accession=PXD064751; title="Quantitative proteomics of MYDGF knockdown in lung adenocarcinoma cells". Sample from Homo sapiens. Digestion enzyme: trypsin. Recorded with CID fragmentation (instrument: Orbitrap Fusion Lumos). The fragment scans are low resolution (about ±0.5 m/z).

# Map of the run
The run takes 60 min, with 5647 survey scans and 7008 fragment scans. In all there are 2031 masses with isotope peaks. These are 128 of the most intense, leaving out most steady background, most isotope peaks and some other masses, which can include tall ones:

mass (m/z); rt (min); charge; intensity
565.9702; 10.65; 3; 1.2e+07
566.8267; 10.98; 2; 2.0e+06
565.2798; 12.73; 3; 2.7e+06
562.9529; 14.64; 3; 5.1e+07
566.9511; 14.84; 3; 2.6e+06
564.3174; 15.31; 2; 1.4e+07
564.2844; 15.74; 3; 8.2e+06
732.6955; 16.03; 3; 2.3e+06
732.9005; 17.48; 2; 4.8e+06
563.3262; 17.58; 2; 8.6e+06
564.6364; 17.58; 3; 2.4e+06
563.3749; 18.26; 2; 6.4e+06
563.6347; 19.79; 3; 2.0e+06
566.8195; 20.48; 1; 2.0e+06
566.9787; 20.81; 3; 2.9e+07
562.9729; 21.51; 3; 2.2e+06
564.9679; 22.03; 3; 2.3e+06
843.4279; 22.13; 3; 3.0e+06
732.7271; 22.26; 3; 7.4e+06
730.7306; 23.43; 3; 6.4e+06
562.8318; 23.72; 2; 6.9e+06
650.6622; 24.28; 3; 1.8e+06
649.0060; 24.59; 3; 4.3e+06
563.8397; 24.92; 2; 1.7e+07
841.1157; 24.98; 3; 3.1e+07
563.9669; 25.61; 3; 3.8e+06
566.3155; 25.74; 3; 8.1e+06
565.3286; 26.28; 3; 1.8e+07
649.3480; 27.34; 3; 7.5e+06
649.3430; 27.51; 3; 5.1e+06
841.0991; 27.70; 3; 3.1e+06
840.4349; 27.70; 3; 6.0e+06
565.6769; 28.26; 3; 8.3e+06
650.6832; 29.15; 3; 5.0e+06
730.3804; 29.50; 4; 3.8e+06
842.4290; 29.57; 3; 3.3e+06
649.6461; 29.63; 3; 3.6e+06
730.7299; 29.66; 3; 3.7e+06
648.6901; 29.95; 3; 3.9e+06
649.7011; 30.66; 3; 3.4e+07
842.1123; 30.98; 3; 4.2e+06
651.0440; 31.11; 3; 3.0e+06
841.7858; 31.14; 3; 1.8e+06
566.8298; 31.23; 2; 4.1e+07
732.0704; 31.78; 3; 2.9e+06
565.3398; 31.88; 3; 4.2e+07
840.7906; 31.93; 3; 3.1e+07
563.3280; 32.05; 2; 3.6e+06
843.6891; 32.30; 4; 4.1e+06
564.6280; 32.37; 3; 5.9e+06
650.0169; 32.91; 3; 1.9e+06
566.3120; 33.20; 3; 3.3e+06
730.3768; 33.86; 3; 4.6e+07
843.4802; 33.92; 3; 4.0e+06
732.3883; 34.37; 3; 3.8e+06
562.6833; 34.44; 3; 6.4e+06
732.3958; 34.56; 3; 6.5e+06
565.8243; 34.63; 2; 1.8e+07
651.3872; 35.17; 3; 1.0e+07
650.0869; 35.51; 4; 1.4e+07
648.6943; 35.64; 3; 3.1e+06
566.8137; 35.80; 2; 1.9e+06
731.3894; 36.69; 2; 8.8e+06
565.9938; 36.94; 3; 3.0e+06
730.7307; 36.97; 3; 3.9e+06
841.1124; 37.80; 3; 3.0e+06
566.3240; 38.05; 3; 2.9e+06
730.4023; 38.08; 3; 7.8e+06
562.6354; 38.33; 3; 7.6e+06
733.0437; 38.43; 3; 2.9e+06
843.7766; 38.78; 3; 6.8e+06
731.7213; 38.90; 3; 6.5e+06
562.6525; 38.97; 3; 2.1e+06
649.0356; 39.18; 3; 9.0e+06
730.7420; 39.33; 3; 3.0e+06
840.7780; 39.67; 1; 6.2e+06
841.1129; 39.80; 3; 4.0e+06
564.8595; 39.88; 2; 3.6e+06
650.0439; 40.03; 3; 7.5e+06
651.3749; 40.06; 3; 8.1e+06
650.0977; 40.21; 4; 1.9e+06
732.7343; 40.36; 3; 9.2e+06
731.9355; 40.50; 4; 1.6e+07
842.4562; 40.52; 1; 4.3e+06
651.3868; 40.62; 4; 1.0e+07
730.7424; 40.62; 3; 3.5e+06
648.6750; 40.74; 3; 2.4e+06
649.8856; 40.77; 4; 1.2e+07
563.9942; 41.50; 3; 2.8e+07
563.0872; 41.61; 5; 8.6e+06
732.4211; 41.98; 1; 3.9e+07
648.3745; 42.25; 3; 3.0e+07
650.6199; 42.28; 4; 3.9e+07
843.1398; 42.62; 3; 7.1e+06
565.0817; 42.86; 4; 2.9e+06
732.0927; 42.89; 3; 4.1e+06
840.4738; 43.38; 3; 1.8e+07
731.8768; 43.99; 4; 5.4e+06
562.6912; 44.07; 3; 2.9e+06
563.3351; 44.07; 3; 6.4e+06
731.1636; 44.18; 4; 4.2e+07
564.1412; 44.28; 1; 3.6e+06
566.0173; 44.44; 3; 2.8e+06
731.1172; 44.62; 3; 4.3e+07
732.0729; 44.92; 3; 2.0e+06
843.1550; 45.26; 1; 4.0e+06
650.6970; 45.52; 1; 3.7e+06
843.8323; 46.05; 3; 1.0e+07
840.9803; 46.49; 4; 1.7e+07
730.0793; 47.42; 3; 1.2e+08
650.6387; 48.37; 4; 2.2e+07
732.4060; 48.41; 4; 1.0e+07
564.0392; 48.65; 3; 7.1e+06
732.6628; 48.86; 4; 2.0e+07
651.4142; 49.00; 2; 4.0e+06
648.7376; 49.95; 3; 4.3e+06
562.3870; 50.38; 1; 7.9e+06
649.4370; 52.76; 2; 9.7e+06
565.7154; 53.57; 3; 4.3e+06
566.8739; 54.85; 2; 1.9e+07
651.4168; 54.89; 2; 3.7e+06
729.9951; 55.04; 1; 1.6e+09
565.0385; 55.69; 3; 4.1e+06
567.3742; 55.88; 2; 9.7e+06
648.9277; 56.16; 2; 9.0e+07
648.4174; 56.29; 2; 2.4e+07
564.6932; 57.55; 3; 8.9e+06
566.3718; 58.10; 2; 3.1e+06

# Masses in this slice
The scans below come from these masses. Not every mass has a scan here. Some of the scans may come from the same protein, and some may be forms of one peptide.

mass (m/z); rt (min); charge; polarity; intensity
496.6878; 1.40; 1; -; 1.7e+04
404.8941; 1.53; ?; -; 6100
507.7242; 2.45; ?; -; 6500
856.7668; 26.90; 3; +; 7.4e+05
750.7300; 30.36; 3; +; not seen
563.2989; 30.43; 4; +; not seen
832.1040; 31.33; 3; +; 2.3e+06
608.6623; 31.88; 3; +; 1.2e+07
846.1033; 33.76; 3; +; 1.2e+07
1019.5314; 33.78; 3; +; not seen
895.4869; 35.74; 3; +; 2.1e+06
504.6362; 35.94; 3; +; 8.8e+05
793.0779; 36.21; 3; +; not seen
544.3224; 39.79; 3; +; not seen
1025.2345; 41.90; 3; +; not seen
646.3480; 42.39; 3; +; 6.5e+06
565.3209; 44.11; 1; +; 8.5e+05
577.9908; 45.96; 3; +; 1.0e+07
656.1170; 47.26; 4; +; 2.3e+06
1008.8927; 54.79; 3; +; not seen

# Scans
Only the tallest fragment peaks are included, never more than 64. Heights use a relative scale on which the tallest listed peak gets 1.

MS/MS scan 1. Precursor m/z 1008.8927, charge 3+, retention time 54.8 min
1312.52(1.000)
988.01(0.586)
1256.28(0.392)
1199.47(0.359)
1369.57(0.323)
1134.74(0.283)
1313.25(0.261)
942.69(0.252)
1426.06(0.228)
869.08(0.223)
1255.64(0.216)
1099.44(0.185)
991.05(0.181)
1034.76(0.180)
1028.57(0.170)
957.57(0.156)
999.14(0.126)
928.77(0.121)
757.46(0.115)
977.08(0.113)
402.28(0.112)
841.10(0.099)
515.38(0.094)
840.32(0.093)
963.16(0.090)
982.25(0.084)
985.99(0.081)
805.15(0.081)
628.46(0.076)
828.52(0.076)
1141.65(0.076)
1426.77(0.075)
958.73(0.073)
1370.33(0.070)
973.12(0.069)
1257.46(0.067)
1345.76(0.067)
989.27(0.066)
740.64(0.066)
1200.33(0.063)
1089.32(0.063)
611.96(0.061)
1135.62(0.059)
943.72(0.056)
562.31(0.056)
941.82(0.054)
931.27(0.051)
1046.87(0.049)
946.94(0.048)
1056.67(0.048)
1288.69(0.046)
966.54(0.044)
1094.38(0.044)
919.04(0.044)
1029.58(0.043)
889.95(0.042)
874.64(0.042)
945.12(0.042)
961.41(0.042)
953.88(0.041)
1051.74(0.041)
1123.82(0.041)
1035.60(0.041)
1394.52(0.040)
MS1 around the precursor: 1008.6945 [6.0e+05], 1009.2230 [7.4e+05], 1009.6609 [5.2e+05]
Sequence: [TMT6plex]-GHAAPILYAVWAEAGFLAEAELLNLR
Probability correct: 0.99
Fragment ions:
1312.52(1.000) (b23^2)
988.01(0.586) (?)
1256.28(0.392) (?)
1199.47(0.359) (b21^2)
1369.57(0.323) (b24^2 or y25^2)
1134.74(0.283) (b20^2)
1313.25(0.261) (?)
942.69(0.252) (b16^2 or y17-H2O^2)
1426.06(0.228) (b25^2)
869.08(0.223) (b15^2)
1255.64(0.216) (b22^2)
1099.44(0.185) (b19^2)
991.05(0.181) (?)
1034.76(0.180) (b18^2)
1028.57(0.170) (y9)
957.57(0.156) (y8)
999.14(0.126) (b17^2)
928.77(0.121) (?)
757.46(0.115) (y6)
977.08(0.113) (?)
402.28(0.112) (y3)
841.10(0.099) (?)
515.38(0.094) (y4)
840.32(0.093) (b14^2)
963.16(0.090) (?)
982.25(0.084) (?)
985.99(0.081) (?)
805.15(0.081) (b13^2)
628.46(0.076) (y5)
828.52(0.076) (y7)
1141.65(0.076) (y10)
1426.77(0.075) (?)
958.73(0.073) (y8 iso1)
1370.33(0.070) (?)
973.12(0.069) (?)
1257.46(0.067) (?)
1345.76(0.067) (y12)
989.27(0.066) (?)
740.64(0.066) (?)
1200.33(0.063) (?)
1089.32(0.063) (?)
611.96(0.061) (b10^2)
1135.62(0.059) (?)
943.72(0.056) (?)
562.31(0.056) (?)
941.82(0.054) (?)
931.27(0.051) (?)
1046.87(0.049) (?)
946.94(0.048) (?)
1056.67(0.048) (?)
1288.69(0.046) (y11)
966.54(0.044) (?)
1094.38(0.044) (?)
919.04(0.044) (?)
1029.58(0.043) (y9 iso1)
889.95(0.042) (?)
874.64(0.042) (?)
945.12(0.042) (?)
961.41(0.042) (?)
953.88(0.041) (?)
1051.74(0.041) (?)
1123.82(0.041) (?)
1035.60(0.041) (?)
1394.52(0.040) (?)

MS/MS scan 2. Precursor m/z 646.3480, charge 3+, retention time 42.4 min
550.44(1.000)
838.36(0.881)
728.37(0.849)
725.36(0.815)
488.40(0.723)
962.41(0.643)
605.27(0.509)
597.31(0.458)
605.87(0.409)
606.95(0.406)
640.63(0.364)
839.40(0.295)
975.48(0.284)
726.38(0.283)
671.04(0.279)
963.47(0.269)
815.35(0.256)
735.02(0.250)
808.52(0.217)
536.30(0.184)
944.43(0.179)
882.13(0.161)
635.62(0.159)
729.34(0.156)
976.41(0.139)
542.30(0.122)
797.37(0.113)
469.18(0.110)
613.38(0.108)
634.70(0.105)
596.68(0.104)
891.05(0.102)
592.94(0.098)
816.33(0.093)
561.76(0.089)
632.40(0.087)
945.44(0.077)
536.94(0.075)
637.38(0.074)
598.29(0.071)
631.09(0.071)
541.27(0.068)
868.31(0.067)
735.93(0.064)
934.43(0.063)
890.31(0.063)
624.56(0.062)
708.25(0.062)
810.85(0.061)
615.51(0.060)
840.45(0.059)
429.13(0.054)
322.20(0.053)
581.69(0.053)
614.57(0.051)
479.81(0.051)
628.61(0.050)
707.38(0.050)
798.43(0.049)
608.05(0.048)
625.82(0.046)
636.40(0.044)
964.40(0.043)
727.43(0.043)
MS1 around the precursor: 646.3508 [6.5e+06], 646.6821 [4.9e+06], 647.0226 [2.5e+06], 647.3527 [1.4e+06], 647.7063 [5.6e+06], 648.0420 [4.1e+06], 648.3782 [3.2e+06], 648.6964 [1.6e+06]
Sequence: [TMT6plex]-AQLADSFHLQQFFR
Probability correct: 0.99
Fragment ions:
550.44(1.000) (b8^2)
838.36(0.881) (y6)
728.37(0.849) (b5)
725.36(0.815) (y5)
488.40(0.723) (y7^2)
962.41(0.643) (b7)
605.27(0.509) (y9^2)
597.31(0.458) (y4)
605.87(0.409) (?)
606.95(0.406) (?)
640.63(0.364) (prec-H2O^3)
839.40(0.295) (y6 iso1)
975.48(0.284) (y7)
726.38(0.283) (y5 iso1)
671.04(0.279) (b10^2)
963.47(0.269) (b7 iso1)
815.35(0.256) (b6)
735.02(0.250) (b11^2)
808.52(0.217) (b12^2)
536.30(0.184) (?)
944.43(0.179) (b7-H2O)
882.13(0.161) (b13^2)
635.62(0.159) (?)
729.34(0.156) (b5 iso1)
976.41(0.139) (y7 iso1)
542.30(0.122) (b3)
797.37(0.113) (b6-H2O)
469.18(0.110) (y3)
613.38(0.108) (b4)
634.70(0.105) (?)
596.68(0.104) (?)
891.05(0.102) (?)
592.94(0.098) (?)
816.33(0.093) (b6 iso1)
561.76(0.089) (y8^2)
632.40(0.087) (?)
945.44(0.077) (?)
536.94(0.075) (?)
637.38(0.074) (?)
598.29(0.071) (y4 iso1)
631.09(0.071) (?)
541.27(0.068) (?)
868.31(0.067) (?)
735.93(0.064) (?)
934.43(0.063) (?)
890.31(0.063) (?)
624.56(0.062) (?)
708.25(0.062) (?)
810.85(0.061) (?)
615.51(0.060) (?)
840.45(0.059) (?)
429.13(0.054) (b2)
322.20(0.053) (y2)
581.69(0.053) (?)
614.57(0.051) (b4 iso1)
479.81(0.051) (?)
628.61(0.050) (?)
707.38(0.050) (y5-H2O)
798.43(0.049) (?)
608.05(0.048) (?)
625.82(0.046) (?)
636.40(0.044) (?)
964.40(0.043) (?)
727.43(0.043) (?)

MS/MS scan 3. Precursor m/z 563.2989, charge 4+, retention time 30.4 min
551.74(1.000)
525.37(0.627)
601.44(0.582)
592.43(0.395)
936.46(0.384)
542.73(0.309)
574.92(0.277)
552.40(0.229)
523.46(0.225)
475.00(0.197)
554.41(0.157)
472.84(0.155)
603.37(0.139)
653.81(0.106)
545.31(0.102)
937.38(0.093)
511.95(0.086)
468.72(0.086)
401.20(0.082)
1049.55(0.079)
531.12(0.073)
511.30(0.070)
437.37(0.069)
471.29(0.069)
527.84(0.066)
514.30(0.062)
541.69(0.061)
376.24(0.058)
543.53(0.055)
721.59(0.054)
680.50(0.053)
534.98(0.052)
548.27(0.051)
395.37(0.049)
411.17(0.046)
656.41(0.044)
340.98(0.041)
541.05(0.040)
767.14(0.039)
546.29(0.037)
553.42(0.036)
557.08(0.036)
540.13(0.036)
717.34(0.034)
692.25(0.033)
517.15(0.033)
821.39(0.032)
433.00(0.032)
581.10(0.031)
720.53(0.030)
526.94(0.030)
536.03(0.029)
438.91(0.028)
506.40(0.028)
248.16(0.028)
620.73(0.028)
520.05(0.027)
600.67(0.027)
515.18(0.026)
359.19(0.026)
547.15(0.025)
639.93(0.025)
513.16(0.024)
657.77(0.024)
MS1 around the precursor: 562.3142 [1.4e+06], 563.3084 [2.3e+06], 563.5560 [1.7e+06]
Sequence: [TMT6plex]-M[Dioxidation]LDAEDIVGTARPDEK[TMT6plex]
Probability correct: 0.90
Fragment ions:
551.74(1.000) (y8^2)
525.37(0.627) (b7^2)
601.44(0.582) (y9^2)
592.43(0.395) (y9-H2O^2)
936.46(0.384) (b6)
542.73(0.309) (?)
574.92(0.277) (b8^2)
552.40(0.229) (?)
523.46(0.225) (y7^2)
475.00(0.197) (?)
554.41(0.157) (?)
472.84(0.155) (y6^2)
603.37(0.139) (?)
653.81(0.106) (b10^2)
545.31(0.102) (?)
937.38(0.093) (b6 iso1)
511.95(0.086) (?)
468.72(0.086) (b6^2)
401.20(0.082) (y9^3)
1049.55(0.079) (b7)
531.12(0.073) (?)
511.30(0.070) (?)
437.37(0.069) (?)
471.29(0.069) (?)
527.84(0.066) (?)
514.30(0.062) (?)
541.69(0.061) (?)
376.24(0.058) (y1)
543.53(0.055) (?)
721.59(0.054) (?)
680.50(0.053) (?)
534.98(0.052) (?)
548.27(0.051) (?)
395.37(0.049) (?)
411.17(0.046) (?)
656.41(0.044) (?)
340.98(0.041) (?)
541.05(0.040) (?)
767.14(0.039) (?)
546.29(0.037) (?)
553.42(0.036) (?)
557.08(0.036) (?)
540.13(0.036) (?)
717.34(0.034) (y4)
692.25(0.033) (b4)
517.15(0.033) (?)
821.39(0.032) (b5)
433.00(0.032) (?)
581.10(0.031) (?)
720.53(0.030) (?)
526.94(0.030) (?)
536.03(0.029) (?)
438.91(0.028) (?)
506.40(0.028) (b2)
248.16(0.028) (?)
620.73(0.028) (?)
520.05(0.027) (?)
600.67(0.027) (?)
515.18(0.026) (?)
359.19(0.026) (?)
547.15(0.025) (?)
639.93(0.025) (?)
513.16(0.024) (?)
657.77(0.024) (?)

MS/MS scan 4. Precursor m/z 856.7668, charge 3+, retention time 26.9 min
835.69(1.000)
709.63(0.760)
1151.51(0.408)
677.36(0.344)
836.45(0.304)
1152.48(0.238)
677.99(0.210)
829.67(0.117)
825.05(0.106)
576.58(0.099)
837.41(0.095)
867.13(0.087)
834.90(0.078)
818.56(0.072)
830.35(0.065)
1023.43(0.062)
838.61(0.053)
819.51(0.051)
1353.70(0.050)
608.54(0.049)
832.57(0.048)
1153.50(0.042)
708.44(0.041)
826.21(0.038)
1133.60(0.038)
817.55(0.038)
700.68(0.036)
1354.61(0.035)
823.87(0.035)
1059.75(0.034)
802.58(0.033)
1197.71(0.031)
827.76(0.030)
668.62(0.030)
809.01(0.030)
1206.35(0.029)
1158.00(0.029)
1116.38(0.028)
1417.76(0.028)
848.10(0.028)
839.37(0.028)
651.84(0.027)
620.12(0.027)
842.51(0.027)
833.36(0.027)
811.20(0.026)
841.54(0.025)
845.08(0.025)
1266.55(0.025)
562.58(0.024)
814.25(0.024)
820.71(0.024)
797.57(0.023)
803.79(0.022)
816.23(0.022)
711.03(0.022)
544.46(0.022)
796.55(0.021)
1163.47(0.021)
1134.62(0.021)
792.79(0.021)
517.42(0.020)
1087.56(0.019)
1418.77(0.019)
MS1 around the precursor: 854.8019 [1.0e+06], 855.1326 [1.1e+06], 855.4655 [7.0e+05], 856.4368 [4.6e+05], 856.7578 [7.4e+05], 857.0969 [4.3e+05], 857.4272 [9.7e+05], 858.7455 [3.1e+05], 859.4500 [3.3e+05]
Sequence: [TMT6plex]-IREGM[Oxidation]AALQSDPW[Dioxidation]QQELYR
Probability correct: 0.90
Fragment ions:
835.69(1.000) (?)
709.63(0.760) (b11^2)
1151.51(0.408) (y8)
677.36(0.344) (y10^2)
836.45(0.304) (y6)
1152.48(0.238) (y8 iso1)
677.99(0.210) (?)
829.67(0.117) (?)
825.05(0.106) (?)
576.58(0.099) (y8^2)
837.41(0.095) (y6 iso1)
867.13(0.087) (b13^2)
834.90(0.078) (?)
818.56(0.072) (y6-H2O)
830.35(0.065) (?)
1023.43(0.062) (?)
838.61(0.053) (?)
819.51(0.051) (?)
1353.70(0.050) (y10)
608.54(0.049) (b9^2)
832.57(0.048) (b5)
1153.50(0.042) (?)
708.44(0.041) (y5)
826.21(0.038) (?)
1133.60(0.038) (y8-H2O)
817.55(0.038) (?)
700.68(0.036) (?)
1354.61(0.035) (y10 iso1)
823.87(0.035) (?)
1059.75(0.034) (?)
802.58(0.033) (?)
1197.71(0.031) (?)
827.76(0.030) (?)
668.62(0.030) (?)
809.01(0.030) (?)
1206.35(0.029) (?)
1158.00(0.029) (?)
1116.38(0.028) (?)
1417.76(0.028) (b11)
848.10(0.028) (?)
839.37(0.028) (?)
651.84(0.027) (?)
620.12(0.027) (?)
842.51(0.027) (?)
833.36(0.027) (?)
811.20(0.026) (?)
841.54(0.025) (?)
845.08(0.025) (?)
1266.55(0.025) (y9)
562.58(0.024) (?)
814.25(0.024) (?)
820.71(0.024) (?)
797.57(0.023) (?)
803.79(0.022) (?)
816.23(0.022) (?)
711.03(0.022) (?)
544.46(0.022) (?)
796.55(0.021) (?)
1163.47(0.021) (?)
1134.62(0.021) (?)
792.79(0.021) (?)
517.42(0.020) (?)
1087.56(0.019) (b8)
1418.77(0.019) (b11 iso1)

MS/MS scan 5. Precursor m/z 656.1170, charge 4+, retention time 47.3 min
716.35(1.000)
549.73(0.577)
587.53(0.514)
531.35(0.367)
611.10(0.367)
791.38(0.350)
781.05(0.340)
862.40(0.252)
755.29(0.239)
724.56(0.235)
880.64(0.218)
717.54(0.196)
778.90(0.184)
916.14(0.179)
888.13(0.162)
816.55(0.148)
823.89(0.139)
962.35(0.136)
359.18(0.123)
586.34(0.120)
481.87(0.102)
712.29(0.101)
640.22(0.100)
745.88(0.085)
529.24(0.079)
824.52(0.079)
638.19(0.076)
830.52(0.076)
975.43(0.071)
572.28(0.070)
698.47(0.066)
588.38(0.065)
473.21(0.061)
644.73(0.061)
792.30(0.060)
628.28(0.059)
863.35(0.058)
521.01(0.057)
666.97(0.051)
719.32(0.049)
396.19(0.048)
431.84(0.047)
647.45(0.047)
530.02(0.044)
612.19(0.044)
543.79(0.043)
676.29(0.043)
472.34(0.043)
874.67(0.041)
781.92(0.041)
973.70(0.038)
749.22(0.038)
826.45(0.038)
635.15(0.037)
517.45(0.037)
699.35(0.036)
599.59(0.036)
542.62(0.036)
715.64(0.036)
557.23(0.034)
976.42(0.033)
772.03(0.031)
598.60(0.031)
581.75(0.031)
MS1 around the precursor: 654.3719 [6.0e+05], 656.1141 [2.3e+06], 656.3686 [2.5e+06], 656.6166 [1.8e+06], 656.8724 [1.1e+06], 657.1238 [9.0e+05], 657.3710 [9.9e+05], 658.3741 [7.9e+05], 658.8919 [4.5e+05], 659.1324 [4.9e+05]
Sequence: [TMT6plex]-NLDFQDVLDK[TMT6plex]LADM[Oxidation]GIAIR
Probability correct: 0.99
Fragment ions:
716.35(1.000) (?)
549.73(0.577) (?)
587.53(0.514) (?)
531.35(0.367) (b7^2)
611.10(0.367) (?)
791.38(0.350) (y7)
781.05(0.340) (y12^2)
862.40(0.252) (y8)
755.29(0.239) (?)
724.56(0.235) (y11^2)
880.64(0.218) (b11^2)
717.54(0.196) (?)
778.90(0.184) (?)
916.14(0.179) (b12^2)
888.13(0.162) (y14^2)
816.55(0.148) (?)
823.89(0.139) (b10^2)
962.35(0.136) (b6)
359.18(0.123) (y3)
586.34(0.120) (?)
481.87(0.102) (b6^2)
712.29(0.101) (?)
640.22(0.100) (?)
745.88(0.085) (?)
529.24(0.079) (y5)
824.52(0.079) (?)
638.19(0.076) (?)
830.52(0.076) (?)
975.43(0.071) (y9)
572.28(0.070) (b3)
698.47(0.066) (?)
588.38(0.065) (?)
473.21(0.061) (?)
644.73(0.061) (?)
792.30(0.060) (y7 iso1)
628.28(0.059) (?)
863.35(0.058) (y8 iso1)
521.01(0.057) (?)
666.97(0.051) (y10^2)
719.32(0.049) (b4)
396.19(0.048) (?)
431.84(0.047) (?)
647.45(0.047) (?)
530.02(0.044) (?)
612.19(0.044) (?)
543.79(0.043) (?)
676.29(0.043) (y6)
472.34(0.043) (y4)
874.67(0.041) (?)
781.92(0.041) (?)
973.70(0.038) (?)
749.22(0.038) (?)
826.45(0.038) (?)
635.15(0.037) (?)
517.45(0.037) (?)
699.35(0.036) (?)
599.59(0.036) (?)
542.62(0.036) (?)
715.64(0.036) (?)
557.23(0.034) (?)
976.42(0.033) (y9 iso1)
772.03(0.031) (?)
598.60(0.031) (?)
581.75(0.031) (?)

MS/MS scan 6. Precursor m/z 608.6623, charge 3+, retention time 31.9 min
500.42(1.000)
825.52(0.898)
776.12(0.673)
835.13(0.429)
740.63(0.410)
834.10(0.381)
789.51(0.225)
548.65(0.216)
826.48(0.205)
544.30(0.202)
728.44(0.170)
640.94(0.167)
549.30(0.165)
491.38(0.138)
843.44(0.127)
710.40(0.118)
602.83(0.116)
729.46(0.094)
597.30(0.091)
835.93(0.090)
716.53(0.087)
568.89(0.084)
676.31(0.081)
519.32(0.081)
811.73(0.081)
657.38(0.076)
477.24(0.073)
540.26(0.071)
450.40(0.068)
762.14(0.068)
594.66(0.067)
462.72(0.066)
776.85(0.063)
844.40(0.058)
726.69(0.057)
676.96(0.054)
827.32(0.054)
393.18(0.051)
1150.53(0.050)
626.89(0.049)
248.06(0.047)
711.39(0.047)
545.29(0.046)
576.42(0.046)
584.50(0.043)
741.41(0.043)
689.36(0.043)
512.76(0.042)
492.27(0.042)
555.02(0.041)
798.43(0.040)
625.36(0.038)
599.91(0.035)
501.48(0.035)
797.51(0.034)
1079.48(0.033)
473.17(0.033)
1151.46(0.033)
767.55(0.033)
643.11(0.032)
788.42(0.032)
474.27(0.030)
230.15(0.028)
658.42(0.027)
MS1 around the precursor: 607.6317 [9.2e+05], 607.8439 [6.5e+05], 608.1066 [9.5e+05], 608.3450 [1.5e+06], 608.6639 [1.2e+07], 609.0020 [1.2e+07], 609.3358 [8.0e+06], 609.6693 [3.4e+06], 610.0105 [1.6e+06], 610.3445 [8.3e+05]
Sequence: [TMT6plex]-M[Dioxidation]FGIDRDAIAQAVR
Probability correct: 0.90
Fragment ions:
500.42(1.000) (y9^2)
825.52(0.898) (b13^2 or b5)
776.12(0.673) (b12^2)
835.13(0.429) (?)
740.63(0.410) (b11^2)
834.10(0.381) (?)
789.51(0.225) (?)
548.65(0.216) (?)
826.48(0.205) (?)
544.30(0.202) (y5)
728.44(0.170) (y7)
640.94(0.167) (b9^2)
549.30(0.165) (?)
491.38(0.138) (b6^2 or y9-H2O^2)
843.44(0.127) (y8)
710.40(0.118) (b4)
602.83(0.116) (prec-H2O^3)
729.46(0.094) (y7 iso1)
597.30(0.091) (b3)
835.93(0.090) (?)
716.53(0.087) (y13^2)
568.89(0.084) (?)
676.31(0.081) (b10^2)
519.32(0.081) (?)
811.73(0.081) (?)
657.38(0.076) (y6)
477.24(0.073) (?)
540.26(0.071) (b2)
450.40(0.068) (?)
762.14(0.068) (?)
594.66(0.067) (?)
462.72(0.066) (?)
776.85(0.063) (?)
844.40(0.058) (y8 iso1)
726.69(0.057) (?)
676.96(0.054) (?)
827.32(0.054) (?)
393.18(0.051) (b1)
1150.53(0.050) (b8-NH3)
626.89(0.049) (?)
248.06(0.047) (?)
711.39(0.047) (?)
545.29(0.046) (y5 iso1)
576.42(0.046) (?)
584.50(0.043) (b8^2)
741.41(0.043) (?)
689.36(0.043) (?)
512.76(0.042) (?)
492.27(0.042) (?)
555.02(0.041) (?)
798.43(0.040) (?)
625.36(0.038) (?)
599.91(0.035) (?)
501.48(0.035) (?)
797.51(0.034) (?)
1079.48(0.033) (b7-NH3)
473.17(0.033) (?)
1151.46(0.033) (b8-NH3 iso1)
767.55(0.033) (?)
643.11(0.032) (?)
788.42(0.032) (?)
474.27(0.030) (?)
230.15(0.028) (?)
658.42(0.027) (y6 iso1)

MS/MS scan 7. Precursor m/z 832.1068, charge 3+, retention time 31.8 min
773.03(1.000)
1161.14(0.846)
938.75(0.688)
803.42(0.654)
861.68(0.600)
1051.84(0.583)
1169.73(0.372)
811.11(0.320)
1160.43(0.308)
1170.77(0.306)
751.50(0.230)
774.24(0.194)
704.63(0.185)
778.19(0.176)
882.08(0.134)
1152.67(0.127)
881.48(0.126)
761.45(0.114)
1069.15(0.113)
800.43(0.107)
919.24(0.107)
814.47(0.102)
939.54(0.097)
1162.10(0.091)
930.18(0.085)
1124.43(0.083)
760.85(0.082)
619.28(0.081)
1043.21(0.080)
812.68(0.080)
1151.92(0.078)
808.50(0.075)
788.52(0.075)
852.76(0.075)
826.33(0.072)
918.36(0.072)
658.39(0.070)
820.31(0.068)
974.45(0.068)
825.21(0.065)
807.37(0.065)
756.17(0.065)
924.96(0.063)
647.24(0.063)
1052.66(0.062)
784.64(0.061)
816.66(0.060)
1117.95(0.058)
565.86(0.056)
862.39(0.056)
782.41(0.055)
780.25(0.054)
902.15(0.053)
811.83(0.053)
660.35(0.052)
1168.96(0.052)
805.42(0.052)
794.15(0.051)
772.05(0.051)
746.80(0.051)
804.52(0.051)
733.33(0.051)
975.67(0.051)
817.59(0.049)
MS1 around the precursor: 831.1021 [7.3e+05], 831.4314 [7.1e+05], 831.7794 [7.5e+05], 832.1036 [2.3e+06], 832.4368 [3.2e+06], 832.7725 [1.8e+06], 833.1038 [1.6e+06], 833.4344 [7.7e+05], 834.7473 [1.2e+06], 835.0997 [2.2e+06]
Sequence: [TMT6plex]-EGLEDK[TMT6plex]YNLQLNPEW[Dioxidation]R
Probability correct: 0.85
Next best: something unlisted (prob. 0.15)
Fragment ions:
773.03(1.000) (?)
1161.14(0.846) (?)
938.75(0.688) (b12^2)
803.42(0.654) (?)
861.68(0.600) (y11^2)
1051.84(0.583) (b14^2)
1169.73(0.372) (?)
811.11(0.320) (?)
1160.43(0.308) (b15^2)
1170.77(0.306) (?)
751.50(0.230) (?)
774.24(0.194) (?)
704.63(0.185) (b8^2)
778.19(0.176) (?)
882.08(0.134) (?)
1152.67(0.127) (?)
881.48(0.126) (b11^2)
761.45(0.114) (?)
1069.15(0.113) (?)
800.43(0.107) (?)
919.24(0.107) (y12^2)
814.47(0.102) (?)
939.54(0.097) (?)
1162.10(0.091) (?)
930.18(0.085) (?)
1124.43(0.083) (?)
760.85(0.082) (b9^2)
619.28(0.081) (y4)
1043.21(0.080) (?)
812.68(0.080) (?)
1151.92(0.078) (?)
808.50(0.075) (?)
788.52(0.075) (?)
852.76(0.075) (?)
826.33(0.072) (?)
918.36(0.072) (?)
658.39(0.070) (b4)
820.31(0.068) (?)
974.45(0.068) (y7)
825.21(0.065) (?)
807.37(0.065) (?)
756.17(0.065) (?)
924.96(0.063) (?)
647.24(0.063) (?)
1052.66(0.062) (?)
784.64(0.061) (?)
816.66(0.060) (?)
1117.95(0.058) (?)
565.86(0.056) (?)
862.39(0.056) (?)
782.41(0.055) (?)
780.25(0.054) (?)
902.15(0.053) (?)
811.83(0.053) (?)
660.35(0.052) (?)
1168.96(0.052) (?)
805.42(0.052) (?)
794.15(0.051) (?)
772.05(0.051) (?)
746.80(0.051) (?)
804.52(0.051) (?)
733.33(0.051) (y5)
975.67(0.051) (?)
817.59(0.049) (?)

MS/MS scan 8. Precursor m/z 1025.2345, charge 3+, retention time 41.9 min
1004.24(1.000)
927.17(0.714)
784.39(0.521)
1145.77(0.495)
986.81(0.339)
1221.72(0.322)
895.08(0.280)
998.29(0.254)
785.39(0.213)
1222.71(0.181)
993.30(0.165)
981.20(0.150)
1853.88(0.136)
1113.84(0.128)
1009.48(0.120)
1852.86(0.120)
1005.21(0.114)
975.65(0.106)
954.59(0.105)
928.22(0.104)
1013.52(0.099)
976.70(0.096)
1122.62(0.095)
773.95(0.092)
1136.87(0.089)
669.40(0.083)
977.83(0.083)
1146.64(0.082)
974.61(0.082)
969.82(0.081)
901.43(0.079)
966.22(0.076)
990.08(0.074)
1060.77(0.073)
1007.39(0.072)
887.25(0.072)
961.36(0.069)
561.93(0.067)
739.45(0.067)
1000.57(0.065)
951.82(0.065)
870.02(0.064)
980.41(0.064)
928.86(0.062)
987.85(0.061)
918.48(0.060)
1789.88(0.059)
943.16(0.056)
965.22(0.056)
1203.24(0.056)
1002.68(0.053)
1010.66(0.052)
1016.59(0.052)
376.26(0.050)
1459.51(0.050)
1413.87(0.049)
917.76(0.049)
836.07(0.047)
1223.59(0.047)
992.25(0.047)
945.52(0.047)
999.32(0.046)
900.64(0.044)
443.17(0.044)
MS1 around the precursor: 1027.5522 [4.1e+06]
Sequence: [TMT6plex]-NVLLDPQLVPGGGASEM[Oxidation]AVAHALT[Dehydrated]EK[TMT6plex]
Probability correct: 0.15
Next best: [TMT6plex]-NVLLDPQLVPGGGASEM[Oxidation]AVAHALTE[Dehydrated]K[TMT6plex] (prob. 0.10); [TMT6plex]-NVLLDPQLVP[Oxidation]GGGAS[Dehydrated]EMAVAHALTEK[TMT6plex] (prob. 0.05); something unlisted (prob. 0.70)
Too few site-determining ions to place the modification firmly.
Fragment ions for the first candidate:
1004.24(1.000) (?)
927.17(0.714) (y17^2)
784.39(0.521) (b5)
1145.77(0.495) (y21^2)
986.81(0.339) (?)
1221.72(0.322) (b9)
895.08(0.280) (?)
998.29(0.254) (b18^2)
785.39(0.213) (b5 iso1)
1222.71(0.181) (b9 iso1)
993.30(0.165) (?)
981.20(0.150) (?)
1853.88(0.136) (y17 iso1)
1113.84(0.128) (?)
1009.48(0.120) (b7)
1852.86(0.120) (y17)
1005.21(0.114) (?)
975.65(0.106) (?)
954.59(0.105) (?)
928.22(0.104) (?)
1013.52(0.099) (?)
976.70(0.096) (?)
1122.62(0.095) (b8)
773.95(0.092) (?)
1136.87(0.089) (?)
669.40(0.083) (b4)
977.83(0.083) (?)
1146.64(0.082) (?)
974.61(0.082) (?)
969.82(0.081) (?)
901.43(0.079) (?)
966.22(0.076) (?)
990.08(0.074) (?)
1060.77(0.073) (?)
1007.39(0.072) (?)
887.25(0.072) (?)
961.36(0.069) (?)
561.93(0.067) (?)
739.45(0.067) (?)
1000.57(0.065) (?)
951.82(0.065) (?)
870.02(0.064) (?)
980.41(0.064) (y7)
928.86(0.062) (?)
987.85(0.061) (?)
918.48(0.060) (?)
1789.88(0.059) (?)
943.16(0.056) (?)
965.22(0.056) (?)
1203.24(0.056) (y22^2)
1002.68(0.053) (?)
1010.66(0.052) (b7 iso1)
1016.59(0.052) (?)
376.26(0.050) (y1)
1459.51(0.050) (?)
1413.87(0.049) (?)
917.76(0.049) (?)
836.07(0.047) (?)
1223.59(0.047) (?)
992.25(0.047) (?)
945.52(0.047) (?)
999.32(0.046) (?)
900.64(0.044) (?)
443.17(0.044) (b2)

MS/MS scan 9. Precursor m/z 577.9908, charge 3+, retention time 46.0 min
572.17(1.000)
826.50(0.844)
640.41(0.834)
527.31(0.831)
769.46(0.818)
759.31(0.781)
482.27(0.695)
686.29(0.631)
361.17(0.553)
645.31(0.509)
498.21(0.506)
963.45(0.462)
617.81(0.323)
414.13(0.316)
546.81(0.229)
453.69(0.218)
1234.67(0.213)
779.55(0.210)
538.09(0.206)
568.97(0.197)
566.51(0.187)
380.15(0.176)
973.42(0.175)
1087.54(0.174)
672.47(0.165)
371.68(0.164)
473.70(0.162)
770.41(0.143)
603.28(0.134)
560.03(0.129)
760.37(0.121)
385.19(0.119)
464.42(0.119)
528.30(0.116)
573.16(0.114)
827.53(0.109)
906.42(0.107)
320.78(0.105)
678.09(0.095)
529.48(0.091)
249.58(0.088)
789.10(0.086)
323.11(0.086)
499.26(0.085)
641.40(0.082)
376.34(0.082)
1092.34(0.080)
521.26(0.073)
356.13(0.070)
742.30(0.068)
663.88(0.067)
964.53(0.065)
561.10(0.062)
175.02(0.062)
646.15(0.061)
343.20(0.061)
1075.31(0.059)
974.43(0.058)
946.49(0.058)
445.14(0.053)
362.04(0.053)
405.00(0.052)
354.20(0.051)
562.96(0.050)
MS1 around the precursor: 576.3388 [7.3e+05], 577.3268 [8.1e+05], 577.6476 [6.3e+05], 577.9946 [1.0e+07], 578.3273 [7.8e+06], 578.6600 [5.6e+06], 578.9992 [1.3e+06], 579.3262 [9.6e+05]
Sequence: [TMT6plex]-IALLEGFNFHWR
Probability correct: 0.99
Fragment ions:
572.17(1.000) (prec-H2O^3)
826.50(0.844) (b6)
640.41(0.834) (b4)
527.31(0.831) (b3)
769.46(0.818) (b5)
759.31(0.781) (y5)
482.27(0.695) (y7^2)
686.29(0.631) (b10^2)
361.17(0.553) (y2)
645.31(0.509) (y4)
498.21(0.506) (y3)
963.45(0.462) (y7)
617.81(0.323) (b9^2)
414.13(0.316) (b6^2 or b2)
546.81(0.229) (y8^2)
453.69(0.218) (y6^2)
1234.67(0.213) (b9)
779.55(0.210) (b11^2)
538.09(0.206) (?)
568.97(0.197) (?)
566.51(0.187) (?)
380.15(0.176) (y5^2)
973.42(0.175) (b7)
1087.54(0.174) (b8)
672.47(0.165) (?)
371.68(0.164) (?)
473.70(0.162) (?)
770.41(0.143) (b5 iso1)
603.28(0.134) (y9^2)
560.03(0.129) (?)
760.37(0.121) (y5 iso1)
385.19(0.119) (b5^2)
464.42(0.119) (?)
528.30(0.116) (b3 iso1)
573.16(0.114) (?)
827.53(0.109) (b6 iso1)
906.42(0.107) (y6)
320.78(0.105) (b4^2)
678.09(0.095) (?)
529.48(0.091) (?)
249.58(0.088) (y3^2)
789.10(0.086) (?)
323.11(0.086) (y4^2)
499.26(0.085) (y3 iso1)
641.40(0.082) (b4 iso1)
376.34(0.082) (?)
1092.34(0.080) (y8)
521.26(0.073) (?)
356.13(0.070) (?)
742.30(0.068) (y5-NH3)
663.88(0.067) (?)
964.53(0.065) (y7 iso1)
561.10(0.062) (?)
175.02(0.062) (y1)
646.15(0.061) (y4 iso1)
343.20(0.061) (b1)
1075.31(0.059) (?)
974.43(0.058) (b7 iso1)
946.49(0.058) (y7-NH3)
445.14(0.053) (?)
362.04(0.053) (y2 iso1)
405.00(0.052) (?)
354.20(0.051) (?)
562.96(0.050) (?)

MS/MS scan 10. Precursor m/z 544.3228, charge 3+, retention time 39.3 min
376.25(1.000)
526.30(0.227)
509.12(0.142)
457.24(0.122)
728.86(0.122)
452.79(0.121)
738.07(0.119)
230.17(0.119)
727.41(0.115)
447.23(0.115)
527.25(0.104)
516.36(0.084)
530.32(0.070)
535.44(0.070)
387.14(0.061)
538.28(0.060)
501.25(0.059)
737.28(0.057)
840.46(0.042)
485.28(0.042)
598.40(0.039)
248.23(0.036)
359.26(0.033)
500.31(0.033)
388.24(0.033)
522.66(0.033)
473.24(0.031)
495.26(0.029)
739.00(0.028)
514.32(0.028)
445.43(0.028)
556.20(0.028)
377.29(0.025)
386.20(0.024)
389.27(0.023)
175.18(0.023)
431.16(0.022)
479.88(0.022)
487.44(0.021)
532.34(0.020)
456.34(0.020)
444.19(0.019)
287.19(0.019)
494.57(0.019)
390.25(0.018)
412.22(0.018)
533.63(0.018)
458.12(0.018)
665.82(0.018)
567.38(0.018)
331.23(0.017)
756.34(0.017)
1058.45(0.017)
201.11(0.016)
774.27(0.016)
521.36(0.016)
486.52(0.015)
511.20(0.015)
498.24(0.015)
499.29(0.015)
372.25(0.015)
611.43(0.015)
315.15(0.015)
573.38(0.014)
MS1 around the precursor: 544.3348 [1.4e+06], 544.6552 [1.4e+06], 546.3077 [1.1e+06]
Sequence: [TMT6plex]-AALLELW[Dioxidation]ELRR
Probability correct: 0.90
Fragment ions:
376.25(1.000) (?)
526.30(0.227) (?)
509.12(0.142) (?)
457.24(0.122) (a3)
728.86(0.122) (b10^2)
452.79(0.121) (y6^2)
738.07(0.119) (?)
230.17(0.119) (?)
727.41(0.115) (b5)
447.23(0.115) (?)
527.25(0.104) (?)
516.36(0.084) (?)
530.32(0.070) (?)
535.44(0.070) (?)
387.14(0.061) (?)
538.28(0.060) (?)
501.25(0.059) (?)
737.28(0.057) (?)
840.46(0.042) (b6)
485.28(0.042) (b3)
598.40(0.039) (b4)
248.23(0.036) (?)
359.26(0.033) (?)
500.31(0.033) (?)
388.24(0.033) (?)
522.66(0.033) (?)
473.24(0.031) (?)
495.26(0.029) (?)
739.00(0.028) (?)
514.32(0.028) (?)
445.43(0.028) (?)
556.20(0.028) (y4-NH3)
377.29(0.025) (?)
386.20(0.024) (?)
389.27(0.023) (?)
175.18(0.023) (y1)
431.16(0.022) (?)
479.88(0.022) (?)
487.44(0.021) (?)
532.34(0.020) (?)
456.34(0.020) (?)
444.19(0.019) (?)
287.19(0.019) (?)
494.57(0.019) (?)
390.25(0.018) (?)
412.22(0.018) (?)
533.63(0.018) (?)
458.12(0.018) (?)
665.82(0.018) (?)
567.38(0.018) (?)
331.23(0.017) (?)
756.34(0.017) (?)
1058.45(0.017) (?)
201.11(0.016) (?)
774.27(0.016) (?)
521.36(0.016) (?)
486.52(0.015) (?)
511.20(0.015) (?)
498.24(0.015) (?)
499.29(0.015) (?)
372.25(0.015) (?)
611.43(0.015) (?)
315.15(0.015) (?)
573.38(0.014) (?)

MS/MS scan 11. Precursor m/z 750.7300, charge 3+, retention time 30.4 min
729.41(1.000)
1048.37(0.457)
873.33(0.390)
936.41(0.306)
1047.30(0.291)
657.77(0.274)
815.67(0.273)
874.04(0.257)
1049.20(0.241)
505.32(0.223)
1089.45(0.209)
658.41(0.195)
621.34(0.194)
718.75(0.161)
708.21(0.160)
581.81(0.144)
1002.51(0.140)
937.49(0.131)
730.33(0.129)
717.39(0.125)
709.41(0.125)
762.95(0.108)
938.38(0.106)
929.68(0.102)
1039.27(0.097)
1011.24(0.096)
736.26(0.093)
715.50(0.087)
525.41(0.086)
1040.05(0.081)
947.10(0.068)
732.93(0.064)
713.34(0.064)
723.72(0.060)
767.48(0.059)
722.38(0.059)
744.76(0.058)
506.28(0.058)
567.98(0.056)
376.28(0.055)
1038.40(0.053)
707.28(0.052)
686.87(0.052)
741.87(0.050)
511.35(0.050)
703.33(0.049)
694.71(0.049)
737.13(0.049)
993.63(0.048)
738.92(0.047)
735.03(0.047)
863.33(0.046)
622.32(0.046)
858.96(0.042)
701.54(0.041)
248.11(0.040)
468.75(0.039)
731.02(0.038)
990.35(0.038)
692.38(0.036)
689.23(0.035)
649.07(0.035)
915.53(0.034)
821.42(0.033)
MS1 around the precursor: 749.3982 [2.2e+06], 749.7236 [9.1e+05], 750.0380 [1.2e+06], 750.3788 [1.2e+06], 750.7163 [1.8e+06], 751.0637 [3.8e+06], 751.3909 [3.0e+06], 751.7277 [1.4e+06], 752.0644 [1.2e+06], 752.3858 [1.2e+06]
The same neutral mass as scan 3, in a different charge state and at about the same time. The peaks in common include that scan's b4, b5, b6, b7^2, y1 and y4.
Sequence: [TMT6plex]-M[Dioxidation]LDAEDIVGTARPDEK[TMT6plex]
Probability correct: 0.90
Fragment ions:
729.41(1.000) (?)
1048.37(0.457) (?)
873.33(0.390) (b14^2 or y14^2)
936.41(0.306) (b6)
1047.30(0.291) (?)
657.77(0.274) (y10^2)
815.67(0.273) (y13^2)
874.04(0.257) (?)
1049.20(0.241) (?)
505.32(0.223) (y2)
1089.45(0.209) (?)
658.41(0.195) (?)
621.34(0.194) (b3)
718.75(0.161) (?)
708.21(0.160) (?)
581.81(0.144) (?)
1002.51(0.140) (?)
937.49(0.131) (b6 iso1)
730.33(0.129) (?)
717.39(0.125) (y4)
709.41(0.125) (?)
762.95(0.108) (?)
938.38(0.106) (?)
929.68(0.102) (y15^2)
1039.27(0.097) (?)
1011.24(0.096) (?)
736.26(0.093) (?)
715.50(0.087) (y11^2)
525.41(0.086) (b7^2)
1040.05(0.081) (?)
947.10(0.068) (?)
732.93(0.064) (?)
713.34(0.064) (?)
723.72(0.060) (?)
767.48(0.059) (b12^2)
722.38(0.059) (?)
744.76(0.058) (?)
506.28(0.058) (?)
567.98(0.056) (?)
376.28(0.055) (y1)
1038.40(0.053) (?)
707.28(0.052) (?)
686.87(0.052) (?)
741.87(0.050) (?)
511.35(0.050) (?)
703.33(0.049) (?)
694.71(0.049) (?)
737.13(0.049) (?)
993.63(0.048) (?)
738.92(0.047) (?)
735.03(0.047) (?)
863.33(0.046) (?)
622.32(0.046) (b3 iso1)
858.96(0.042) (?)
701.54(0.041) (?)
248.11(0.040) (?)
468.75(0.039) (?)
731.02(0.038) (?)
990.35(0.038) (?)
692.38(0.036) (b4)
689.23(0.035) (?)
649.07(0.035) (?)
915.53(0.034) (?)
821.42(0.033) (b5)

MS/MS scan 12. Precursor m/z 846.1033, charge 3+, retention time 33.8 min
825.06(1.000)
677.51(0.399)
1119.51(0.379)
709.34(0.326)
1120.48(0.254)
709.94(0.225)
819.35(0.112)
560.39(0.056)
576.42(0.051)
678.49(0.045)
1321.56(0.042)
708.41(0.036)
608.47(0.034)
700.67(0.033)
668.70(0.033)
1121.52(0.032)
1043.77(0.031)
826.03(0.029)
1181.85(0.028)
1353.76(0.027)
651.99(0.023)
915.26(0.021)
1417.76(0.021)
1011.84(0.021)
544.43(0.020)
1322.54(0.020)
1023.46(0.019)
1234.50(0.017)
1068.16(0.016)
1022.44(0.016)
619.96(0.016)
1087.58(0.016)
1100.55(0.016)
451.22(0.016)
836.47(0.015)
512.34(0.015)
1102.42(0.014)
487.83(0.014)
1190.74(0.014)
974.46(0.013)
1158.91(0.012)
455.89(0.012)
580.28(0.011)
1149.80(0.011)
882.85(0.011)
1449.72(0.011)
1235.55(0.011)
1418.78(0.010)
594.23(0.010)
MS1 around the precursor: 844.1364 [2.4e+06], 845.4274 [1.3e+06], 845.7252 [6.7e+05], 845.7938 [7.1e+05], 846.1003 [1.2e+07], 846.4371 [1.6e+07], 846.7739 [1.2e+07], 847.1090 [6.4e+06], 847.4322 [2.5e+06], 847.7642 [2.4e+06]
Against scan 4, the neutral mass is about 31.99 Da lighter. The peaks in common include scan 4's b9^2, b11, b11^2 and y5. Moved by the same mass, divided by the ion's charge: scan 4's y8 to 1119.51, y8^2 to 560.39, y10 to 1321.56.
Sequence: [TMT6plex]-IREGM[Oxidation]AALQSDPWQQELYR
Probability correct: 0.99
Fragment ions:
825.06(1.000) (?)
677.51(0.399) (?)
1119.51(0.379) (y8)
709.34(0.326) (b11^2)
1120.48(0.254) (y8 iso1)
709.94(0.225) (?)
819.35(0.112) (y6-NH3)
560.39(0.056) (y8^2)
576.42(0.051) (?)
678.49(0.045) (?)
1321.56(0.042) (y10)
708.41(0.036) (y5)
608.47(0.034) (b9^2)
700.67(0.033) (?)
668.70(0.033) (?)
1121.52(0.032) (?)
1043.77(0.031) (b16^2)
826.03(0.029) (?)
1181.85(0.028) (b18^2)
1353.76(0.027) (?)
651.99(0.023) (b10^2)
915.26(0.021) (b14^2)
1417.76(0.021) (b11)
1011.84(0.021) (?)
544.43(0.020) (?)
1322.54(0.020) (y10 iso1)
1023.46(0.019) (?)
1234.50(0.017) (?)
1068.16(0.016) (?)
1022.44(0.016) (?)
619.96(0.016) (?)
1087.58(0.016) (?)
1100.55(0.016) (?)
451.22(0.016) (?)
836.47(0.015) (?)
512.34(0.015) (?)
1102.42(0.014) (?)
487.83(0.014) (?)
1190.74(0.014) (?)
974.46(0.013) (?)
1158.91(0.012) (?)
455.89(0.012) (?)
580.28(0.011) (?)
1149.80(0.011) (?)
882.85(0.011) (?)
1449.72(0.011) (?)
1235.55(0.011) (?)
1418.78(0.010) (b11 iso1)
594.23(0.010) (?)

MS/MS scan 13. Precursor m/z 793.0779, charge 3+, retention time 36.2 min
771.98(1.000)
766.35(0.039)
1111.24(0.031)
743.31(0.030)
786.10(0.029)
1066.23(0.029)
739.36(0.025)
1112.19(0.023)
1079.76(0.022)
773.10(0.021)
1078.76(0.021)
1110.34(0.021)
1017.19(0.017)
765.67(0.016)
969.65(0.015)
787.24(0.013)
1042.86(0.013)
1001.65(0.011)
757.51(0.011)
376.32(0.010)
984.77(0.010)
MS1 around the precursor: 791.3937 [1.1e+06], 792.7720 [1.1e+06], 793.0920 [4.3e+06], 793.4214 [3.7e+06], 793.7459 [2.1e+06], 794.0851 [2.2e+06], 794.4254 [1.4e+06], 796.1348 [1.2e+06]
Sequence: [TMT6plex]-DAEM[Oxidation]DRIFANTESYLK[TMT6plex]
Probability correct: 0.90
Fragment ions:
771.98(1.000) (?)
766.35(0.039) (?)
1111.24(0.031) (?)
743.31(0.030) (?)
786.10(0.029) (y11^2)
1066.23(0.029) (?)
739.36(0.025) (y4)
1112.19(0.023) (?)
1079.76(0.022) (?)
773.10(0.021) (?)
1078.76(0.021) (?)
1110.34(0.021) (?)
1017.19(0.017) (?)
765.67(0.016) (?)
969.65(0.015) (?)
787.24(0.013) (?)
1042.86(0.013) (?)
1001.65(0.011) (?)
757.51(0.011) (?)
376.32(0.010) (y1)
984.77(0.010) (?)

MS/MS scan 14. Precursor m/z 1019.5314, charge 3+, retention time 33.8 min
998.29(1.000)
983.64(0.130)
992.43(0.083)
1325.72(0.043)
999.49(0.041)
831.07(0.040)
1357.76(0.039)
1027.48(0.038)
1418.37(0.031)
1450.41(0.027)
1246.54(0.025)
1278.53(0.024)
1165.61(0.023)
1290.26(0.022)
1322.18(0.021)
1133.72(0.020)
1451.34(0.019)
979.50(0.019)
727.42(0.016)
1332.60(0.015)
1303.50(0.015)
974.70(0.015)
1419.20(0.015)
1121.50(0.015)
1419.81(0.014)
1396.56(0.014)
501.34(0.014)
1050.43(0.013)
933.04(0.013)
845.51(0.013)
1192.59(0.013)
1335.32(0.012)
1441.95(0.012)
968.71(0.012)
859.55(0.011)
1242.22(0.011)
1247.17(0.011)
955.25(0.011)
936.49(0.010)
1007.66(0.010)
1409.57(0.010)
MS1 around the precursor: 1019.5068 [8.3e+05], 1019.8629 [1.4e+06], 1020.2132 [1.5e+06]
Sequence: [TMT6plex]-IASPEGQDYLK[TMT6plex]GM[Oxidation]AAAGNYAWVNR
Probability correct: 0.99
Fragment ions:
998.29(1.000) (?)
983.64(0.130) (?)
992.43(0.083) (?)
1325.72(0.043) (?)
999.49(0.041) (?)
831.07(0.040) (b11^2)
1357.76(0.039) (y23^2)
1027.48(0.038) (b8)
1418.37(0.031) (?)
1450.41(0.027) (?)
1246.54(0.025) (?)
1278.53(0.024) (y21^2)
1165.61(0.023) (y19^2)
1290.26(0.022) (?)
1322.18(0.021) (y22^2)
1133.72(0.020) (?)
1451.34(0.019) (?)
979.50(0.019) (?)
727.42(0.016) (?)
1332.60(0.015) (?)
1303.50(0.015) (?)
974.70(0.015) (?)
1419.20(0.015) (?)
1121.50(0.015) (?)
1419.81(0.014) (?)
1396.56(0.014) (y13)
501.34(0.014) (?)
1050.43(0.013) (?)
933.04(0.013) (?)
845.51(0.013) (?)
1192.59(0.013) (?)
1335.32(0.012) (?)
1441.95(0.012) (?)
968.71(0.012) (?)
859.55(0.011) (?)
1242.22(0.011) (?)
1247.17(0.011) (?)
955.25(0.011) (?)
936.49(0.010) (?)
1007.66(0.010) (?)
1409.57(0.010) (?)

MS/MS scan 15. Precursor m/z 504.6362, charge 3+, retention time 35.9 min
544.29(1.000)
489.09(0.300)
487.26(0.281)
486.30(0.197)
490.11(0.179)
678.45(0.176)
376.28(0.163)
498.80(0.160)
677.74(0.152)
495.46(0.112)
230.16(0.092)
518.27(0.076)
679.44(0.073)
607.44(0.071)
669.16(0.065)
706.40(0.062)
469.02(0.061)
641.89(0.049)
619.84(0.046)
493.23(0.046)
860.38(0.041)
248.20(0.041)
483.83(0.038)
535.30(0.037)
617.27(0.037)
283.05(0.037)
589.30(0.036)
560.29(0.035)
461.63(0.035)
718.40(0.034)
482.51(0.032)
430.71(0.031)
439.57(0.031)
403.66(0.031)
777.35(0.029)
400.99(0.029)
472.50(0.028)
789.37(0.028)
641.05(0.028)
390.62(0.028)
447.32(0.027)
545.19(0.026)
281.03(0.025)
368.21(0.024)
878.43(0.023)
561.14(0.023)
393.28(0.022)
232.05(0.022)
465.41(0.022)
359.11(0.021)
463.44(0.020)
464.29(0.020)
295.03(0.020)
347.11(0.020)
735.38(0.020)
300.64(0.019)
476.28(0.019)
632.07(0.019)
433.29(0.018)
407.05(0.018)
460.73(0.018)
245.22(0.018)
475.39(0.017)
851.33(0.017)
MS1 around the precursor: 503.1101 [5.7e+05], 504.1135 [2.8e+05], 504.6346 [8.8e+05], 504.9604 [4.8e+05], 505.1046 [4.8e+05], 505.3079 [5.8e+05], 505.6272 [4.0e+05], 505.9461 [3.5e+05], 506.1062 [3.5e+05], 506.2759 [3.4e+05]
Sequence: [TMT6plex]-YLTVATVFRGR
Probability correct: 0.99
Fragment ions:
544.29(1.000) (?)
489.09(0.300) (b7^2)
487.26(0.281) (?)
486.30(0.197) (?)
490.11(0.179) (?)
678.45(0.176) (a4)
376.28(0.163) (?)
498.80(0.160) (prec-H2O^3)
677.74(0.152) (?)
495.46(0.112) (?)
230.16(0.092) (?)
518.27(0.076) (?)
679.44(0.073) (?)
607.44(0.071) (b3)
669.16(0.065) (?)
706.40(0.062) (b4)
469.02(0.061) (?)
641.89(0.049) (?)
619.84(0.046) (?)
493.23(0.046) (?)
860.38(0.041) (?)
248.20(0.041) (?)
483.83(0.038) (?)
535.30(0.037) (y4)
617.27(0.037) (?)
283.05(0.037) (?)
589.30(0.036) (?)
560.29(0.035) (y10^2)
461.63(0.035) (?)
718.40(0.034) (?)
482.51(0.032) (?)
430.71(0.031) (?)
439.57(0.031) (?)
403.66(0.031) (?)
777.35(0.029) (b5)
400.99(0.029) (?)
472.50(0.028) (?)
789.37(0.028) (?)
641.05(0.028) (?)
390.62(0.028) (?)
447.32(0.027) (?)
545.19(0.026) (?)
281.03(0.025) (?)
368.21(0.024) (?)
878.43(0.023) (b6)
561.14(0.023) (?)
393.28(0.022) (b1)
232.05(0.022) (y2)
465.41(0.022) (?)
359.11(0.021) (?)
463.44(0.020) (?)
464.29(0.020) (?)
295.03(0.020) (?)
347.11(0.020) (?)
735.38(0.020) (y6)
300.64(0.019) (?)
476.28(0.019) (?)
632.07(0.019) (?)
433.29(0.018) (?)
407.05(0.018) (?)
460.73(0.018) (?)
245.22(0.018) (?)
475.39(0.017) (?)
851.33(0.017) (?)

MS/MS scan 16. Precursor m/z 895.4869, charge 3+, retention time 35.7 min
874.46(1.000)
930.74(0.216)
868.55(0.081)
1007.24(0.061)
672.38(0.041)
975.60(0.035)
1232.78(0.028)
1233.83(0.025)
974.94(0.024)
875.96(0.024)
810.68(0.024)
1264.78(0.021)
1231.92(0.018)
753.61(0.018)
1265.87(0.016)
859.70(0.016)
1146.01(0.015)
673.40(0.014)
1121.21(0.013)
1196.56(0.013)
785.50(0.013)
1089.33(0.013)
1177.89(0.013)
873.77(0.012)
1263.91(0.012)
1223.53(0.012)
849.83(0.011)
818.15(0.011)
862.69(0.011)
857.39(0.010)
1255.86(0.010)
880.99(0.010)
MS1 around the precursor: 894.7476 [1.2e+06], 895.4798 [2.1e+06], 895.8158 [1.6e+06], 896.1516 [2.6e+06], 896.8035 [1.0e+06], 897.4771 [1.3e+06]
Sequence: [TMT6plex]-TILDANEEFK[TMT6plex]SM[Oxidation]SGTIQLGR
Probability correct: 0.90
Fragment ions:
874.46(1.000) (?)
930.74(0.216) (?)
868.55(0.081) (?)
1007.24(0.061) (y16^2)
672.38(0.041) (b4)
975.60(0.035) (?)
1232.78(0.028) (?)
1233.83(0.025) (?)
974.94(0.024) (?)
875.96(0.024) (?)
810.68(0.024) (b10^2)
1264.78(0.021) (?)
1231.92(0.018) (?)
753.61(0.018) (?)
1265.87(0.016) (?)
859.70(0.016) (?)
1146.01(0.015) (?)
673.40(0.014) (b4 iso1)
1121.21(0.013) (?)
1196.56(0.013) (?)
785.50(0.013) (?)
1089.33(0.013) (?)
1177.89(0.013) (?)
873.77(0.012) (?)
1263.91(0.012) (?)
1223.53(0.012) (?)
849.83(0.011) (?)
818.15(0.011) (?)
862.69(0.011) (?)
857.39(0.010) (?)
1255.86(0.010) (?)
880.99(0.010) (?)

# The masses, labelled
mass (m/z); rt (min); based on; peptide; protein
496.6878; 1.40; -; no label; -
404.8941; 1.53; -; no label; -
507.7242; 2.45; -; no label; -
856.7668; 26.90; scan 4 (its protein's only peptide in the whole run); [TMT6plex]-IREGM[Oxidation]AALQSDPW[Dioxidation]QQELYR; ACADVL (rests on one peptide)
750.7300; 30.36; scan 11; [TMT6plex]-M[Dioxidation]LDAEDIVGTARPDEK[TMT6plex]; ACTN1
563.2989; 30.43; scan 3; [TMT6plex]-M[Dioxidation]LDAEDIVGTARPDEK[TMT6plex]; ACTN1
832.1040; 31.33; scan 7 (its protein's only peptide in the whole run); [TMT6plex]-EGLEDK[TMT6plex]YNLQLNPEW[Dioxidation]R; PIH1D1 (rests on one peptide)
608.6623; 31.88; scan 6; [TMT6plex]-M[Dioxidation]FGIDRDAIAQAVR; TKT
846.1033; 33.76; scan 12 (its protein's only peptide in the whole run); [TMT6plex]-IREGM[Oxidation]AALQSDPWQQELYR; ACADVL (rests on one peptide)
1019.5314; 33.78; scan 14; [TMT6plex]-IASPEGQDYLK[TMT6plex]GM[Oxidation]AAAGNYAWVNR; RTCB
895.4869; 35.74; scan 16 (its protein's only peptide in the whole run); [TMT6plex]-TILDANEEFK[TMT6plex]SM[Oxidation]SGTIQLGR; BNIP1 (rests on one peptide)
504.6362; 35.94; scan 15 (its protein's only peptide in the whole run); [TMT6plex]-YLTVATVFRGR; TUBB3 (rests on one peptide)
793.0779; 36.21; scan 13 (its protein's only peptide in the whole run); [TMT6plex]-DAEM[Oxidation]DRIFANTESYLK[TMT6plex]; NCBP1 (rests on one peptide)
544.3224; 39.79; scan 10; [TMT6plex]-AALLELW[Dioxidation]ELRR; SPTAN1
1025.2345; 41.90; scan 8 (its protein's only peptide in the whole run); [TMT6plex]-NVLLDPQLVPGGGASEM[Oxidation]AVAHALT[Dehydrated]EK[TMT6plex] (only a guess); CCT3, if the peptide is right (rests on one peptide)
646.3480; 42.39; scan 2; [TMT6plex]-AQLADSFHLQQFFR; SPTAN1
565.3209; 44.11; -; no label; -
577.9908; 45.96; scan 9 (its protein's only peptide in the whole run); [TMT6plex]-IALLEGFNFHWR; MMACHC (rests on one peptide)
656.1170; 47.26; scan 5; [TMT6plex]-NLDFQDVLDK[TMT6plex]LADM[Oxidation]GIAIR; RTCB
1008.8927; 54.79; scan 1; [TMT6plex]-GHAAPILYAVWAEAGFLAEAELLNLR; TKT

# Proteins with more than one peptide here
- Scans 1 and 6: 2 peptides of Transketolase (TKT, P29401). These scans cover residues 76-101 and 604-617 of its 623 residues.
- Scans 2 and 10: 2 peptides of Spectrin alpha chain, non-erythrocytic 1 (SPTAN1, Q13813). These scans cover residues 450-460 and 567-580 of its 2472 residues.
- Scans 5 and 14: 2 peptides of RNA-splicing ligase RtcB homolog (RTCB, Q9Y3I0). These scans cover residues 298-321 and 442-460 of its 505 residues.